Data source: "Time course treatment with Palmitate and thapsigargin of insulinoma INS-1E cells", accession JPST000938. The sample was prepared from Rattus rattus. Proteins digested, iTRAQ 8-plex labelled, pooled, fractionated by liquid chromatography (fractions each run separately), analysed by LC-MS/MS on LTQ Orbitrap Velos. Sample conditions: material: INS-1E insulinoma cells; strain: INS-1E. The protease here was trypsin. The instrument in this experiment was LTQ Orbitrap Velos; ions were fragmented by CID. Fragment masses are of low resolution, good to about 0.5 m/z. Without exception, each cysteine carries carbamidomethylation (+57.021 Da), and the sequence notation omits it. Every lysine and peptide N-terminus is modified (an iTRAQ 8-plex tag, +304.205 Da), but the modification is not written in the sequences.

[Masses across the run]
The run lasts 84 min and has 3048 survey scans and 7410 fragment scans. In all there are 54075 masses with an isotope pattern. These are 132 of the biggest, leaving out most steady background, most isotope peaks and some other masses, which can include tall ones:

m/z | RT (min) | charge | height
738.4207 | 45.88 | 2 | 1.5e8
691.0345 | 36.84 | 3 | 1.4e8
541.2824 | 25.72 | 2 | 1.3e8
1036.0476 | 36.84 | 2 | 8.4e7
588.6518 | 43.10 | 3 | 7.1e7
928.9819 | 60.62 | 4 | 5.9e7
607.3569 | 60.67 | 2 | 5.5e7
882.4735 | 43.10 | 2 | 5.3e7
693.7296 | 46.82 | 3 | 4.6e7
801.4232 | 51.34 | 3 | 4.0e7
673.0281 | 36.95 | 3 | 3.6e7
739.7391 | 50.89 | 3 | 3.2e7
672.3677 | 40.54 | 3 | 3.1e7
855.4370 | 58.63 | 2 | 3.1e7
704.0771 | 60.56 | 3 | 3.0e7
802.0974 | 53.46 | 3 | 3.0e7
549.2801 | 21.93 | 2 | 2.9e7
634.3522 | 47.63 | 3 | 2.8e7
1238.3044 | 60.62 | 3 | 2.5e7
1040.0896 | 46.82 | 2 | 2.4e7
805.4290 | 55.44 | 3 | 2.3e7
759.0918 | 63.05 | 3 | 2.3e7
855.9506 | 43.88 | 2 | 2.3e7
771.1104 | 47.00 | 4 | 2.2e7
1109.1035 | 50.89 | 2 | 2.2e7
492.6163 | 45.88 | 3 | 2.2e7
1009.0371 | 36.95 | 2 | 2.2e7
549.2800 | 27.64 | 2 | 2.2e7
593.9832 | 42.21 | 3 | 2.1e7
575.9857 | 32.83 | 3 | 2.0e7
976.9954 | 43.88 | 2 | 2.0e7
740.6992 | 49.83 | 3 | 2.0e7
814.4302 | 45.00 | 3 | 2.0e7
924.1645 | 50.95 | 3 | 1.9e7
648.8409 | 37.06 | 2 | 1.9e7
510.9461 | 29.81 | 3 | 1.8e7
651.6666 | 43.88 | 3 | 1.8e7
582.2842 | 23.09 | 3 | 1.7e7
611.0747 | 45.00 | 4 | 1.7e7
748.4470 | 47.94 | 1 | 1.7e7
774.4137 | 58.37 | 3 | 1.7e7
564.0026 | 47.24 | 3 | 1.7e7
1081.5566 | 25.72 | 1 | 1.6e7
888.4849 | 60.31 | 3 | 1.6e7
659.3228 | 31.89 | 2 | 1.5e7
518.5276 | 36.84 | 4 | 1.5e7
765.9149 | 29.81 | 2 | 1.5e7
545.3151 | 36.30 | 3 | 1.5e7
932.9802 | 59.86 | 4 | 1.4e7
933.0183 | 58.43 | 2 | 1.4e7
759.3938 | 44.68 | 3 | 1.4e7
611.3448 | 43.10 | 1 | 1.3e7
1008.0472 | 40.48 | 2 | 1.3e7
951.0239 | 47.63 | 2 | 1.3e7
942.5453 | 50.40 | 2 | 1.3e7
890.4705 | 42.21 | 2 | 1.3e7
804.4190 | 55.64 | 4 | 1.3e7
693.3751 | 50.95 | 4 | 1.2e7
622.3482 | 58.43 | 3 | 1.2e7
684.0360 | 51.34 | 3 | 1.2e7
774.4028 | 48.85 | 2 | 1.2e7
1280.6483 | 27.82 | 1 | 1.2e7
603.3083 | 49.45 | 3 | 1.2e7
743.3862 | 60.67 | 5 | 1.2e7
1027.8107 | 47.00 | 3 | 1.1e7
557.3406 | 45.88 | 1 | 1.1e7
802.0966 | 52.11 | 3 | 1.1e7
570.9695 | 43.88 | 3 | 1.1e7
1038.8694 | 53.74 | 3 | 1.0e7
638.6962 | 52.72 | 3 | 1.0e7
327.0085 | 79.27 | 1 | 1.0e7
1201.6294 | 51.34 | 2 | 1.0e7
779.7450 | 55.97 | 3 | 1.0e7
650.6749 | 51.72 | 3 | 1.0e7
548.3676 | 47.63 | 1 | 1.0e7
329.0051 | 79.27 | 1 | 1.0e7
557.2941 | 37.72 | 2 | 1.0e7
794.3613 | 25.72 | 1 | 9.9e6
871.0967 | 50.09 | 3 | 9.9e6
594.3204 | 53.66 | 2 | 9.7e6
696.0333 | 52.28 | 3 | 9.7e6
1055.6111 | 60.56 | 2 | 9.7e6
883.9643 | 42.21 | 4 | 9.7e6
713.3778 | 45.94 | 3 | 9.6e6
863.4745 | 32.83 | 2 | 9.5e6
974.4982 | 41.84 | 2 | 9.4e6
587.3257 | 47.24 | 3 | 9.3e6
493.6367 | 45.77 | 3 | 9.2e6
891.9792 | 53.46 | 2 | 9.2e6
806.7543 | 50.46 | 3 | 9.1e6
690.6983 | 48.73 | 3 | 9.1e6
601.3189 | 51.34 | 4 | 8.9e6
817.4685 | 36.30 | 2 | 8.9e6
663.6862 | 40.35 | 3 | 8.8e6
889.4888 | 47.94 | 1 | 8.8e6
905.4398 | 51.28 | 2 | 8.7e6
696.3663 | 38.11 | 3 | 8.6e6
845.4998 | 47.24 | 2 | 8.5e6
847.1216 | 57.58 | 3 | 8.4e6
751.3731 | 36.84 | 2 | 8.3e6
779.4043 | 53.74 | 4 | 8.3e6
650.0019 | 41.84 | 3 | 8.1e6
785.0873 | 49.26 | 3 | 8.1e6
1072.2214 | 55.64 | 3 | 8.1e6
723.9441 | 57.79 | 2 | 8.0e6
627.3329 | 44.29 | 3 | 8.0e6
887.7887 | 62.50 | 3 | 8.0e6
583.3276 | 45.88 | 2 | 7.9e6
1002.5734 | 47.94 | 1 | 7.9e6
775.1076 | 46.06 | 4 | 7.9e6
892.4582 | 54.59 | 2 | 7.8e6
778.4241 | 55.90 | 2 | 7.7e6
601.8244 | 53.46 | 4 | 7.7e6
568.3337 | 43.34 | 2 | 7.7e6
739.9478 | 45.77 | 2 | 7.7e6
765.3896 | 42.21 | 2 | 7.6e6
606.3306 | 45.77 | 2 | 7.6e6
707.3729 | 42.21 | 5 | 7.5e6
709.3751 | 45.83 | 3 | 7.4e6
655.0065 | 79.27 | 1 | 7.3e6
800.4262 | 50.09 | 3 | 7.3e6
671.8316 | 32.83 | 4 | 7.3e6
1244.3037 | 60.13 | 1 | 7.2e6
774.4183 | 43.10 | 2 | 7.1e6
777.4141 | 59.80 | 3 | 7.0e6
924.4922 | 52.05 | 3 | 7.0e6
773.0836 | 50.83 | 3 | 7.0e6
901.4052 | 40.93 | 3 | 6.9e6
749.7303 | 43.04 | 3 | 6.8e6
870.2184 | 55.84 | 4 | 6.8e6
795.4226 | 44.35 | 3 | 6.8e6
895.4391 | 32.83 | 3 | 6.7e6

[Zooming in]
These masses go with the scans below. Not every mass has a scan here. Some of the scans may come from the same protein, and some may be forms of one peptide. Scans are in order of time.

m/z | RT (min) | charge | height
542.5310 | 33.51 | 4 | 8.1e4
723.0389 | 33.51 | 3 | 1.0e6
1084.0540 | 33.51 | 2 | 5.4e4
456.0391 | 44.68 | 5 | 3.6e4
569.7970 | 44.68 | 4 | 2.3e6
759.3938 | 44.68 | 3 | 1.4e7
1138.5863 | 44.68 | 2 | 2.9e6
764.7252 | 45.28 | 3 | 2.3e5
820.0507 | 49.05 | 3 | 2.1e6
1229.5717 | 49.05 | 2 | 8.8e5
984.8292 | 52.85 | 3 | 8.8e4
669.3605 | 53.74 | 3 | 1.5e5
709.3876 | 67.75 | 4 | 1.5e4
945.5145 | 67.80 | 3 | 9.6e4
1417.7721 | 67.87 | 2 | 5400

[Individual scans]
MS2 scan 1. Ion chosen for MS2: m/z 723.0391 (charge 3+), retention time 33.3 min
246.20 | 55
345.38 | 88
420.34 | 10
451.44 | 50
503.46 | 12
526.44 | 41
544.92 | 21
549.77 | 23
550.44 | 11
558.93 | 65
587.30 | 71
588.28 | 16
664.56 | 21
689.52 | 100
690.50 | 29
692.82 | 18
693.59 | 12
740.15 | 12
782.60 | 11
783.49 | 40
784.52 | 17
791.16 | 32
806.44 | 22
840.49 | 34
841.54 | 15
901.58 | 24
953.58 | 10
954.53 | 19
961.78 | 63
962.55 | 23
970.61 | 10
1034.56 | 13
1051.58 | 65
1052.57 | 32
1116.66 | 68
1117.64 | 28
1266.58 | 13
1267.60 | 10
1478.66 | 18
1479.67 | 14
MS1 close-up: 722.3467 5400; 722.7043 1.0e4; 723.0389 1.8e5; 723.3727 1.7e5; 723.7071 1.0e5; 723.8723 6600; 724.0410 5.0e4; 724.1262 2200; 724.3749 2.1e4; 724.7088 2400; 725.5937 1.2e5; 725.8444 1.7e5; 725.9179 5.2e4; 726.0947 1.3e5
Interpreted peaks:
m/z 246.20: y2
m/z 587.30: y5
m/z 783.49: y7
m/z 840.49: y8
m/z 954.53: y9
m/z 1051.58: y10
m/z 526.44: y10 2+
m/z 1266.58: y12
m/z 1478.66: y14
m/z 740.15: y14 2+
m/z 689.52: b3
m/z 345.38: b3 2+
m/z 901.58: b5
m/z 451.44: b5 2+
m/z 1116.66: b7
m/z 558.93: b7 2+
m/z 664.56: b9 2+
m/z 692.82: b10 2+
m/z 791.16: b12 2+
m/z 961.78: b15 2+
m/z 1034.56: y10-NH3
m/z 970.61: b6-H2O
m/z 588.28: y5 13C
m/z 690.50: b3 13C
m/z 784.52: y7 13C
m/z 841.54: y8 13C
m/z 1052.57: y10 13C
m/z 1117.64: b7 13C
m/z 1267.60: y12 13C
m/z 1479.67: y14 13C
Call: RLDPDSQPNGPVPEDAR [near certain]
Protein: Protein FAM246A-like (LOC120095536, A0A8I6AW96, Rattus norvegicus)

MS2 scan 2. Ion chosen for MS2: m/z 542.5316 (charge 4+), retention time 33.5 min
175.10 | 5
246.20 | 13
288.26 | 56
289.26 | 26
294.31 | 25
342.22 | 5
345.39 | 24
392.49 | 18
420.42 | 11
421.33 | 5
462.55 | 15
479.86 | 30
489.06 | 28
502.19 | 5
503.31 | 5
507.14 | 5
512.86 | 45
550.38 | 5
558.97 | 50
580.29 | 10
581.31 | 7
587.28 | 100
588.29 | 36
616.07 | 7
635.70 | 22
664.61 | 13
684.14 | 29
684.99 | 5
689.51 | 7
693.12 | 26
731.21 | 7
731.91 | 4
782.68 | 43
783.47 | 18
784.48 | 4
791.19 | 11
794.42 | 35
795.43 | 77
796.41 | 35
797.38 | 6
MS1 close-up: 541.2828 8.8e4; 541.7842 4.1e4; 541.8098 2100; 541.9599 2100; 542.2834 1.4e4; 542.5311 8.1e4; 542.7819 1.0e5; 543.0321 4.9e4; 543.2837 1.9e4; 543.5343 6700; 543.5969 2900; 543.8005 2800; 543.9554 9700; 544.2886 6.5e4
Same neutral mass as scan 1, in a different charge state and at about the same time. The peaks in common include that scan's b3, b3 2+, b7 2+, b9 2+, b10 2+, b12 2+, y2 and y5.
Interpreted peaks:
m/z 175.10: y1
m/z 246.20: y2
m/z 587.28: y5
m/z 294.31: y5 2+
m/z 392.49: y7 2+
m/z 689.51: b3
m/z 345.39: b3 2+
m/z 558.97: b7 2+
m/z 664.61: b9 2+
m/z 693.12: b10 2+
m/z 791.19: b12 2+
m/z 684.14: b10-H2O 2+
m/z 588.29: y5 13C
Call: RLDPDSQPNGPVPEDAR [near certain]
Protein: Protein FAM246A-like (LOC120095536, A0A8I6AW96, Rattus norvegicus)

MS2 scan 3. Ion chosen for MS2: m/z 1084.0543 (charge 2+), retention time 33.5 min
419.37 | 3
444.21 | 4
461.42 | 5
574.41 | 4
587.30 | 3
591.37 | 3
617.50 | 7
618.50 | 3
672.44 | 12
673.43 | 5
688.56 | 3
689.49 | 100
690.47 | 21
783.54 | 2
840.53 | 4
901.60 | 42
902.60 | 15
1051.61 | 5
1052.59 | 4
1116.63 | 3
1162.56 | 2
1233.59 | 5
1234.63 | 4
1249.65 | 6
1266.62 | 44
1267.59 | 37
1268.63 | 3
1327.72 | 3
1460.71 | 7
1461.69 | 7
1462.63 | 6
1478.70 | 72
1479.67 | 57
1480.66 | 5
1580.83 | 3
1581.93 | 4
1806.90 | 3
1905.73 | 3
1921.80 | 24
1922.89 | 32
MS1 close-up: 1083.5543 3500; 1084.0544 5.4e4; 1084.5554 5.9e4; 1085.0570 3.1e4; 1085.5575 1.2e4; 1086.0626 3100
Same neutral mass as scan 1, in a different charge state and at about the same time. Shared peaks include that scan's b5, b7, y5, y7, y8, y10, y12 and y14.
Interpreted peaks:
m/z 587.30: y5
m/z 783.54: y7
m/z 840.53: y8
m/z 1051.61: y10
m/z 1266.62: y12
m/z 1478.70: y14
m/z 461.42: b1
m/z 574.41: b2
m/z 689.49: b3
m/z 901.60: b5
m/z 1116.63: b7
m/z 1327.72: b9
m/z 1580.83: b12
m/z 1806.90: b14
m/z 1162.56: y11-NH3
m/z 1249.65: y12-NH3
m/z 1460.71: y14-H2O
m/z 672.44: b3-NH3
m/z 673.43: b3-NH3 13C
m/z 690.47: b3 13C
m/z 902.60: b5 13C
m/z 1052.59: y10 13C
m/z 1267.59: y12 13C
m/z 1479.67: y14 13C
Call: RLDPDSQPNGPVPEDAR [near certain]
Protein: Protein FAM246A-like (LOC120095536, A0A8I6AW96, Rattus norvegicus)

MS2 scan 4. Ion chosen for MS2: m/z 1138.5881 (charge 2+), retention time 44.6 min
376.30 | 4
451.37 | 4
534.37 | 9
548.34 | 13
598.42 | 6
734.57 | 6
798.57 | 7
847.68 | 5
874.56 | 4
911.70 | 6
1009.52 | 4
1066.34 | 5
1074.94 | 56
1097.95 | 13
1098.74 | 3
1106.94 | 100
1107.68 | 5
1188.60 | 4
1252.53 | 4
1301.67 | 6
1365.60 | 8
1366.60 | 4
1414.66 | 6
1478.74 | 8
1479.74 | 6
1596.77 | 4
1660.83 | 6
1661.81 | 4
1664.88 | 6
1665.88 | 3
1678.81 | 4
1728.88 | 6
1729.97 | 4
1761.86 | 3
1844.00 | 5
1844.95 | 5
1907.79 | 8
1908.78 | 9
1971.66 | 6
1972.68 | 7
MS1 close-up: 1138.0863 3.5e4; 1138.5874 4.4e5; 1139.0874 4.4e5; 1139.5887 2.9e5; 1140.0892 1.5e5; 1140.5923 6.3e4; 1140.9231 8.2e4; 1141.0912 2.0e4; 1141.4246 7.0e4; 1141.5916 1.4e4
Interpreted peaks:
m/z 451.37: y1
m/z 598.42: y2
m/z 798.57: y4
m/z 911.70: y5
m/z 1728.88: y12
m/z 1844.00: y13
m/z 376.30: b1
m/z 548.34: b3
m/z 1009.52: b7
m/z 1252.53: b9
m/z 1365.60: b10
m/z 1478.74: b11
m/z 1678.81: b13
m/z 1660.83: b13-H2O
m/z 1366.60: b10 13C
m/z 1479.74: b11 13C
m/z 1729.97: y12 13C
m/z 1844.95: y13 13C
Call: AGDM[Oxidation]ENAENILTVM[Oxidation]K [near certain]
Protein: a variant or close relative of Leucine-rich PPR motif-containing protein, mitochondrial (Lrpprc, Q5SGE0, Rattus norvegicus)

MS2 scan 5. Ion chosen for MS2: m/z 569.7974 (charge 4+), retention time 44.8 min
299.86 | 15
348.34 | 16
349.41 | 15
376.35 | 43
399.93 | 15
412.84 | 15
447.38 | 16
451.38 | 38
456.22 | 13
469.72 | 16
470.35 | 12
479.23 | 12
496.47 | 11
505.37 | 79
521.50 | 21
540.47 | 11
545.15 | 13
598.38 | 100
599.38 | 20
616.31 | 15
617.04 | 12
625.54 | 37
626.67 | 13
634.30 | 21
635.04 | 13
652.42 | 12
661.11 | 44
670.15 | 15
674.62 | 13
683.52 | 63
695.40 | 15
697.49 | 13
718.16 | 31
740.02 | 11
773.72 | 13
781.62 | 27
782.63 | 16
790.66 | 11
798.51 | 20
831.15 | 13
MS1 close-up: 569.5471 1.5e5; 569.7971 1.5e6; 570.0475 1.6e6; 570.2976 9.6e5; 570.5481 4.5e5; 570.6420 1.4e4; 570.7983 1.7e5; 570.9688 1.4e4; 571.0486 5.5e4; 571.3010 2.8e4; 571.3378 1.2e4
Same neutral mass as scan 4, at another charge and at about the same time. Shared peaks include scan 4's b1, y1, y2 and y4.
Interpreted peaks:
m/z 451.38: y1
m/z 598.38: y2
m/z 299.86: y2 2+
m/z 697.49: y3
m/z 798.51: y4
m/z 399.93: y4 2+
m/z 670.15: y9 2+
m/z 376.35: b1
m/z 695.40: b4
m/z 505.37: b7 2+
m/z 683.52: b10 2+
m/z 740.02: b11 2+
m/z 790.66: b12 2+
m/z 625.54: y8-H2O 2+
m/z 661.11: y9-H2O 2+
m/z 496.47: b7-H2O 2+
m/z 831.15: b13-H2O 2+
m/z 348.34: a1
m/z 599.38: y2 13C
Call: AGDM[Oxidation]ENAENILTVM[Oxidation]K [near certain]
Protein: a variant or close relative of Leucine-rich PPR motif-containing protein, mitochondrial (Lrpprc, Q5SGE0, Rattus norvegicus)

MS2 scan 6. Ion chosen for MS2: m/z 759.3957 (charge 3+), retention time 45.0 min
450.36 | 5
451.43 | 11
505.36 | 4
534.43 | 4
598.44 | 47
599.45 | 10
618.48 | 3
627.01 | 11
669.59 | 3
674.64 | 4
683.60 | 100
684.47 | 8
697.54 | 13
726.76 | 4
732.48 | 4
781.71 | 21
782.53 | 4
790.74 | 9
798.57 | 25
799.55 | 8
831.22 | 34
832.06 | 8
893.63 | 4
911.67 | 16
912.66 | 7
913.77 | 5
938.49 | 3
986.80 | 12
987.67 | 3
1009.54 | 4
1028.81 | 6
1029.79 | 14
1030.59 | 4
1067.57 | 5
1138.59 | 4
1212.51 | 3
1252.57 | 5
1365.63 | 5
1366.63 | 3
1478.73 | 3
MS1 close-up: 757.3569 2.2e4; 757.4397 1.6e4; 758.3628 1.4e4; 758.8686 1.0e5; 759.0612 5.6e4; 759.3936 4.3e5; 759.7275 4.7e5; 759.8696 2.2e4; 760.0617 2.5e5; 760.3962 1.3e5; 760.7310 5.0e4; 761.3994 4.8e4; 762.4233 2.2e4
The same neutral mass as scan 4, at another charge and at about the same time. Shared peaks include scan 4's b7, b9, b10, b11, y1, y2, y4 and y5.
Interpreted peaks:
m/z 451.43: y1
m/z 598.44: y2
m/z 697.54: y3
m/z 798.57: y4
m/z 911.67: y5
m/z 938.49: b6
m/z 1009.54: b7
m/z 505.36: b7 2+
m/z 1138.59: b8
m/z 1252.57: b9
m/z 627.01: b9 2+
m/z 1365.63: b10
m/z 683.60: b10 2+
m/z 1478.73: b11
m/z 790.74: b12 2+
m/z 893.63: y5-H2O
m/z 674.64: b10-H2O 2+
m/z 781.71: b12-H2O 2+
m/z 831.22: b13-H2O 2+
m/z 599.45: y2 13C
m/z 799.55: y4 13C
m/z 912.66: y5 13C
m/z 1366.63: b10 13C
Call: AGDM[Oxidation]ENAENILTVM[Oxidation]K [near certain]
Protein: a variant or close relative of Leucine-rich PPR motif-containing protein, mitochondrial (Lrpprc, Q5SGE0, Rattus norvegicus)

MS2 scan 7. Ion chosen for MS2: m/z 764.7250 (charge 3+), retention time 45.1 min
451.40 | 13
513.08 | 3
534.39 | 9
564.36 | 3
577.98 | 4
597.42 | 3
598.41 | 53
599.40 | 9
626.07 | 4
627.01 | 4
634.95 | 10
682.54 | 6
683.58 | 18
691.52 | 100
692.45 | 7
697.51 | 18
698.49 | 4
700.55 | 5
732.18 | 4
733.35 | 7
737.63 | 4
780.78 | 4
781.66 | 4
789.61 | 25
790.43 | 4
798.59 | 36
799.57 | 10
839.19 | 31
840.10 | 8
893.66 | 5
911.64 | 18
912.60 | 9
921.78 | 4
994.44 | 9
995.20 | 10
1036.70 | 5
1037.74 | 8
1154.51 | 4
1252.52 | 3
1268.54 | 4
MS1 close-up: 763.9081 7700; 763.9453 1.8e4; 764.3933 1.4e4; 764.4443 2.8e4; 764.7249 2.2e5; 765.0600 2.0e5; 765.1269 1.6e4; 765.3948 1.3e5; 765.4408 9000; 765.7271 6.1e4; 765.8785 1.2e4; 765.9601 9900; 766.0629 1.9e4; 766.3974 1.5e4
Against scan 6, this peptide measures about 15.99 Da heavier. The peaks in common include that scan's y1, y2, y3, y4 and y5. Shifted by that mass, divided by the ion's charge: scan 6's b8 to 1154.51, b9 to 1268.54, b10 2+ to 691.52.
Interpreted peaks:
m/z 451.40: y1
m/z 598.41: y2
m/z 697.51: y3
m/z 798.59: y4
m/z 911.64: y5
m/z 1154.51: b8
m/z 577.98: b8 2+
m/z 1268.54: b9
m/z 691.52: b10 2+
m/z 893.66: y5-H2O
m/z 682.54: b10-H2O 2+
m/z 789.61: b12-H2O 2+
m/z 839.19: b13-H2O 2+
m/z 599.40: y2 13C
m/z 698.49: y3 13C
m/z 799.57: y4 13C
m/z 912.60: y5 13C
Call: AGDM[Dioxidation]ENAENILTVM[Oxidation]K [likely]
Protein: a variant or close relative of Leucine-rich PPR motif-containing protein, mitochondrial (Lrpprc, Q5SGE0, Rattus norvegicus), if the peptide is right

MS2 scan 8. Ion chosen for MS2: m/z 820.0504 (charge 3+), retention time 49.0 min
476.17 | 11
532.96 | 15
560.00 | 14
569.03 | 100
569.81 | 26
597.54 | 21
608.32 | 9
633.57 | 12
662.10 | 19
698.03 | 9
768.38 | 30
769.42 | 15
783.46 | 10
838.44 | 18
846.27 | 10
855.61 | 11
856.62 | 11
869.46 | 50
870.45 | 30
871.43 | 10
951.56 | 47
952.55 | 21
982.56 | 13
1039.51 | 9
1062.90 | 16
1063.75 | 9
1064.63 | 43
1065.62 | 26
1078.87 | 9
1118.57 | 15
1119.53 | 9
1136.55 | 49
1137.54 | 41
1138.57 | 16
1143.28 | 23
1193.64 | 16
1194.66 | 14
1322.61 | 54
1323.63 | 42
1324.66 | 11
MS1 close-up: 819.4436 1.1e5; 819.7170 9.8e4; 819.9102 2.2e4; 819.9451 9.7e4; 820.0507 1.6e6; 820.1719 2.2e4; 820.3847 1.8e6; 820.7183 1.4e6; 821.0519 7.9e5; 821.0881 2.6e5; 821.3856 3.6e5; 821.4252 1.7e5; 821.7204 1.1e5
Interpreted peaks:
m/z 608.32: y4
m/z 768.38: y5
m/z 869.46: y6
m/z 982.56: y7
m/z 1039.51: y8
m/z 1136.55: y9
m/z 569.03: y9 2+
m/z 633.57: y10 2+
m/z 698.03: y11 2+
m/z 838.44: b4
m/z 951.56: b5
m/z 1064.63: b6
m/z 532.96: b6 2+
m/z 1193.64: b7
m/z 597.54: b7 2+
m/z 1322.61: b8
m/z 662.10: b8 2+
m/z 846.27: b12 2+
m/z 1062.90: b15 2+
m/z 1118.57: y9-H2O
m/z 769.42: y5 13C
m/z 870.45: y6 13C
m/z 952.55: b5 13C
m/z 1065.62: b6 13C
m/z 1119.53: y9-H2O 13C
m/z 1137.54: y9 13C
m/z 1194.66: b7 13C
m/z 1323.63: b8 13C
Call: QM[Oxidation]EELIEEPGLTCCICR [near certain]
Protein: E3 ubiquitin-protein ligase UBR4 (Ubr4, Q2TL32, Rattus norvegicus)

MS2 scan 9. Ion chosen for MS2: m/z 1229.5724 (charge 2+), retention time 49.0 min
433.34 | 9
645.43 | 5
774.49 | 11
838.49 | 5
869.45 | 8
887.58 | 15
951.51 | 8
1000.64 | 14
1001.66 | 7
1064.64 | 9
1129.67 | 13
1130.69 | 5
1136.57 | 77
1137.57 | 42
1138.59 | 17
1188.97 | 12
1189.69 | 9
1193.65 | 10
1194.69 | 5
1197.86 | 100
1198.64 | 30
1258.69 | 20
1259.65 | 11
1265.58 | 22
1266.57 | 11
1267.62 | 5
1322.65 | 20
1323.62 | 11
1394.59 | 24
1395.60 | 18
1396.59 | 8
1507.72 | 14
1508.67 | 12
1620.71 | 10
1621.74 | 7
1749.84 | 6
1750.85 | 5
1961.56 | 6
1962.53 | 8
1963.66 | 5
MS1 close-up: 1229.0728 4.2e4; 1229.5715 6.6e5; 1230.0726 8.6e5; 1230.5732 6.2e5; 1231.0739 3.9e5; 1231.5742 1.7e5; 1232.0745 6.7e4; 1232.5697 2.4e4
Same neutral mass as scan 8, in a different charge state and at about the same time. The peaks in common include scan 8's b4, b5, b6, b7, b8, y6 and y9.
Interpreted peaks:
m/z 869.45: y6
m/z 1136.57: y9
m/z 1265.58: y10
m/z 1394.59: y11
m/z 1507.72: y12
m/z 1620.71: y13
m/z 1749.84: y14
m/z 433.34: b1
m/z 838.49: b4
m/z 951.51: b5
m/z 1064.64: b6
m/z 1193.65: b7
m/z 1322.65: b8
m/z 1137.57: y9 13C
m/z 1194.69: b7 13C
m/z 1266.57: y10 13C
m/z 1323.62: b8 13C
m/z 1395.60: y11 13C
m/z 1508.67: y12 13C
m/z 1621.74: y13 13C
m/z 1750.85: y14 13C
Call: QM[Oxidation]EELIEEPGLTCCICR [near certain]
Protein: E3 ubiquitin-protein ligase UBR4 (Ubr4, Q2TL32, Rattus norvegicus)

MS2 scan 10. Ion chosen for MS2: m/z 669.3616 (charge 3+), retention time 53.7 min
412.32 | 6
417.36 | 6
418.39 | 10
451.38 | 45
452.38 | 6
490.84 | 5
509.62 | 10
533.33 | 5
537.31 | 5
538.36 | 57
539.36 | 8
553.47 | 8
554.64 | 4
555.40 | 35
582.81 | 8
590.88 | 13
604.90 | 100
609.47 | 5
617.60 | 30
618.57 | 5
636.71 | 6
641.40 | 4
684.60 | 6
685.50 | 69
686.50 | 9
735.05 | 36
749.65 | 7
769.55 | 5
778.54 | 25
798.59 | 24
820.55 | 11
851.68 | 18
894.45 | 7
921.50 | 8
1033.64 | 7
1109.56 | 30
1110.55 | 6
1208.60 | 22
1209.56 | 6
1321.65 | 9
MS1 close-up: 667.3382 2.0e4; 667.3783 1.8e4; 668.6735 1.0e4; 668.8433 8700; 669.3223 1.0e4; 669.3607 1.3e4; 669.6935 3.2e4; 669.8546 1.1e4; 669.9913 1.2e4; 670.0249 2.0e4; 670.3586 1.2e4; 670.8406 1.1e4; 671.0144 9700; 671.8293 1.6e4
Interpreted peaks:
m/z 451.38: y1
m/z 538.36: y2
m/z 685.50: y3
m/z 798.59: y4
m/z 418.39: b1
m/z 533.33: b2
m/z 749.65: b4
m/z 820.55: b5
m/z 490.84: b6 2+
m/z 1109.56: b7
m/z 555.40: b7 2+
m/z 1208.60: b8
m/z 604.90: b8 2+
m/z 1321.65: b9
m/z 735.05: b10 2+
m/z 778.54: b11 2+
m/z 769.55: b11-H2O 2+
m/z 452.38: y1 13C
m/z 539.36: y2 13C
m/z 686.50: y3 13C
m/z 1110.55: b7 13C
m/z 1209.56: b8 13C
Call: LDSEACEVLFSK [near certain]
Protein: E3 ubiquitin-protein ligase UBR4 (Ubr4, Q2TL32, Rattus norvegicus)

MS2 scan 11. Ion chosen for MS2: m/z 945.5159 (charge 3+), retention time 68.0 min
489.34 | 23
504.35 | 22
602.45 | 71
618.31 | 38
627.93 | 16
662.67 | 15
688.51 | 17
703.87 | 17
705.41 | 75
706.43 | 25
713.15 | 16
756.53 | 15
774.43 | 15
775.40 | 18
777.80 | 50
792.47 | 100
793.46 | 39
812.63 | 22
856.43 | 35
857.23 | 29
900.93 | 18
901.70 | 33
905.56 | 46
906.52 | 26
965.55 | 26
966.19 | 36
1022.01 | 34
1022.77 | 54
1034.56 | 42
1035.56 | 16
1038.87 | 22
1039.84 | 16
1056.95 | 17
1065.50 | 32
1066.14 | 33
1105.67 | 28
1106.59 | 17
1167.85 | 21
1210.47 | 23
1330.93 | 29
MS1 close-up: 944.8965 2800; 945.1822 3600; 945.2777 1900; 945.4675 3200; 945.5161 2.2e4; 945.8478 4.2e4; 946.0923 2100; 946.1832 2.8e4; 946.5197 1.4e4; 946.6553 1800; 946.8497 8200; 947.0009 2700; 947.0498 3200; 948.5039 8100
Interpreted peaks:
m/z 504.35: y4
m/z 618.31: y5
m/z 705.41: y6
m/z 792.47: y7
m/z 905.56: y8
m/z 1034.56: y9
m/z 1105.67: y10
m/z 489.34: b2
m/z 602.45: b3
m/z 812.63: b5
m/z 1038.87: b7
m/z 1167.85: b8
m/z 627.93: b9 2+
m/z 900.93: b15 2+
m/z 965.55: b16 2+
m/z 1022.01: b17 2+
m/z 1065.50: b18 2+
m/z 1330.93: b23 2+
m/z 774.43: y7-H2O
m/z 775.40: y7-NH3
m/z 777.80: b12-H2O 2+
m/z 706.43: y6 13C
m/z 793.46: y7 13C
m/z 906.52: y8 13C
m/z 1035.56: y9 13C
m/z 1039.84: b7 13C
m/z 1106.59: y10 13C
Call: ALLPLLLESSTESAAEISSNSLER [near certain]
Protein: E3 ubiquitin-protein ligase UBR4 (Ubr4, Q2TL32, Rattus norvegicus)

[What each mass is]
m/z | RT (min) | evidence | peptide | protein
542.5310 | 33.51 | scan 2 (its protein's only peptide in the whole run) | RLDPDSQPNGPVPEDAR | Protein FAM246A-like (A0A8I6AW96) (rests on one peptide)
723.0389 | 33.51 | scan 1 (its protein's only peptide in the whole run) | RLDPDSQPNGPVPEDAR | Protein FAM246A-like (A0A8I6AW96) (rests on one peptide)
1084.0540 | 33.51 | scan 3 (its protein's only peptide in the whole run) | RLDPDSQPNGPVPEDAR | Protein FAM246A-like (A0A8I6AW96) (rests on one peptide)
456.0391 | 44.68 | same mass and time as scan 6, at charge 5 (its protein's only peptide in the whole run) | AGDM[Oxidation]ENAENILTVM[Oxidation]K | a variant or close relative of Lrpprc (rests on one peptide)
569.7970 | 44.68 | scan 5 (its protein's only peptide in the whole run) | AGDM[Oxidation]ENAENILTVM[Oxidation]K | a variant or close relative of Lrpprc (rests on one peptide)
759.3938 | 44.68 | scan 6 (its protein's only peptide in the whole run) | AGDM[Oxidation]ENAENILTVM[Oxidation]K | a variant or close relative of Lrpprc (rests on one peptide)
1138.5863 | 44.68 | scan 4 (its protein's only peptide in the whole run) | AGDM[Oxidation]ENAENILTVM[Oxidation]K | a variant or close relative of Lrpprc (rests on one peptide)
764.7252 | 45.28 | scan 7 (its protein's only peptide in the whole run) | AGDM[Dioxidation]ENAENILTVM[Oxidation]K (uncertain) | a variant or close relative of Lrpprc, if the peptide is right (rests on one peptide)
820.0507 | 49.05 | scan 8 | QM[Oxidation]EELIEEPGLTCCICR | Ubr4
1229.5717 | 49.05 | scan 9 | QM[Oxidation]EELIEEPGLTCCICR | Ubr4
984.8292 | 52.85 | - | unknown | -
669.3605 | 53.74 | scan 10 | LDSEACEVLFSK | Ubr4
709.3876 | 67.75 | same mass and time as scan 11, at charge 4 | ALLPLLLESSTESAAEISSNSLER | Ubr4
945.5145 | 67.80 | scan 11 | ALLPLLLESSTESAAEISSNSLER | Ubr4
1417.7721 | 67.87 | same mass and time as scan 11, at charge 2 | ALLPLLLESSTESAAEISSNSLER | Ubr4

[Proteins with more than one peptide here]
- Scans 8, 9, 10 and 11: 3 peptides of E3 ubiquitin-protein ligase UBR4 (Ubr4, Q2TL32, Rattus norvegicus). These scans cover residues 950-961, 1314-1337 and 4837-4853 of its 5194 residues.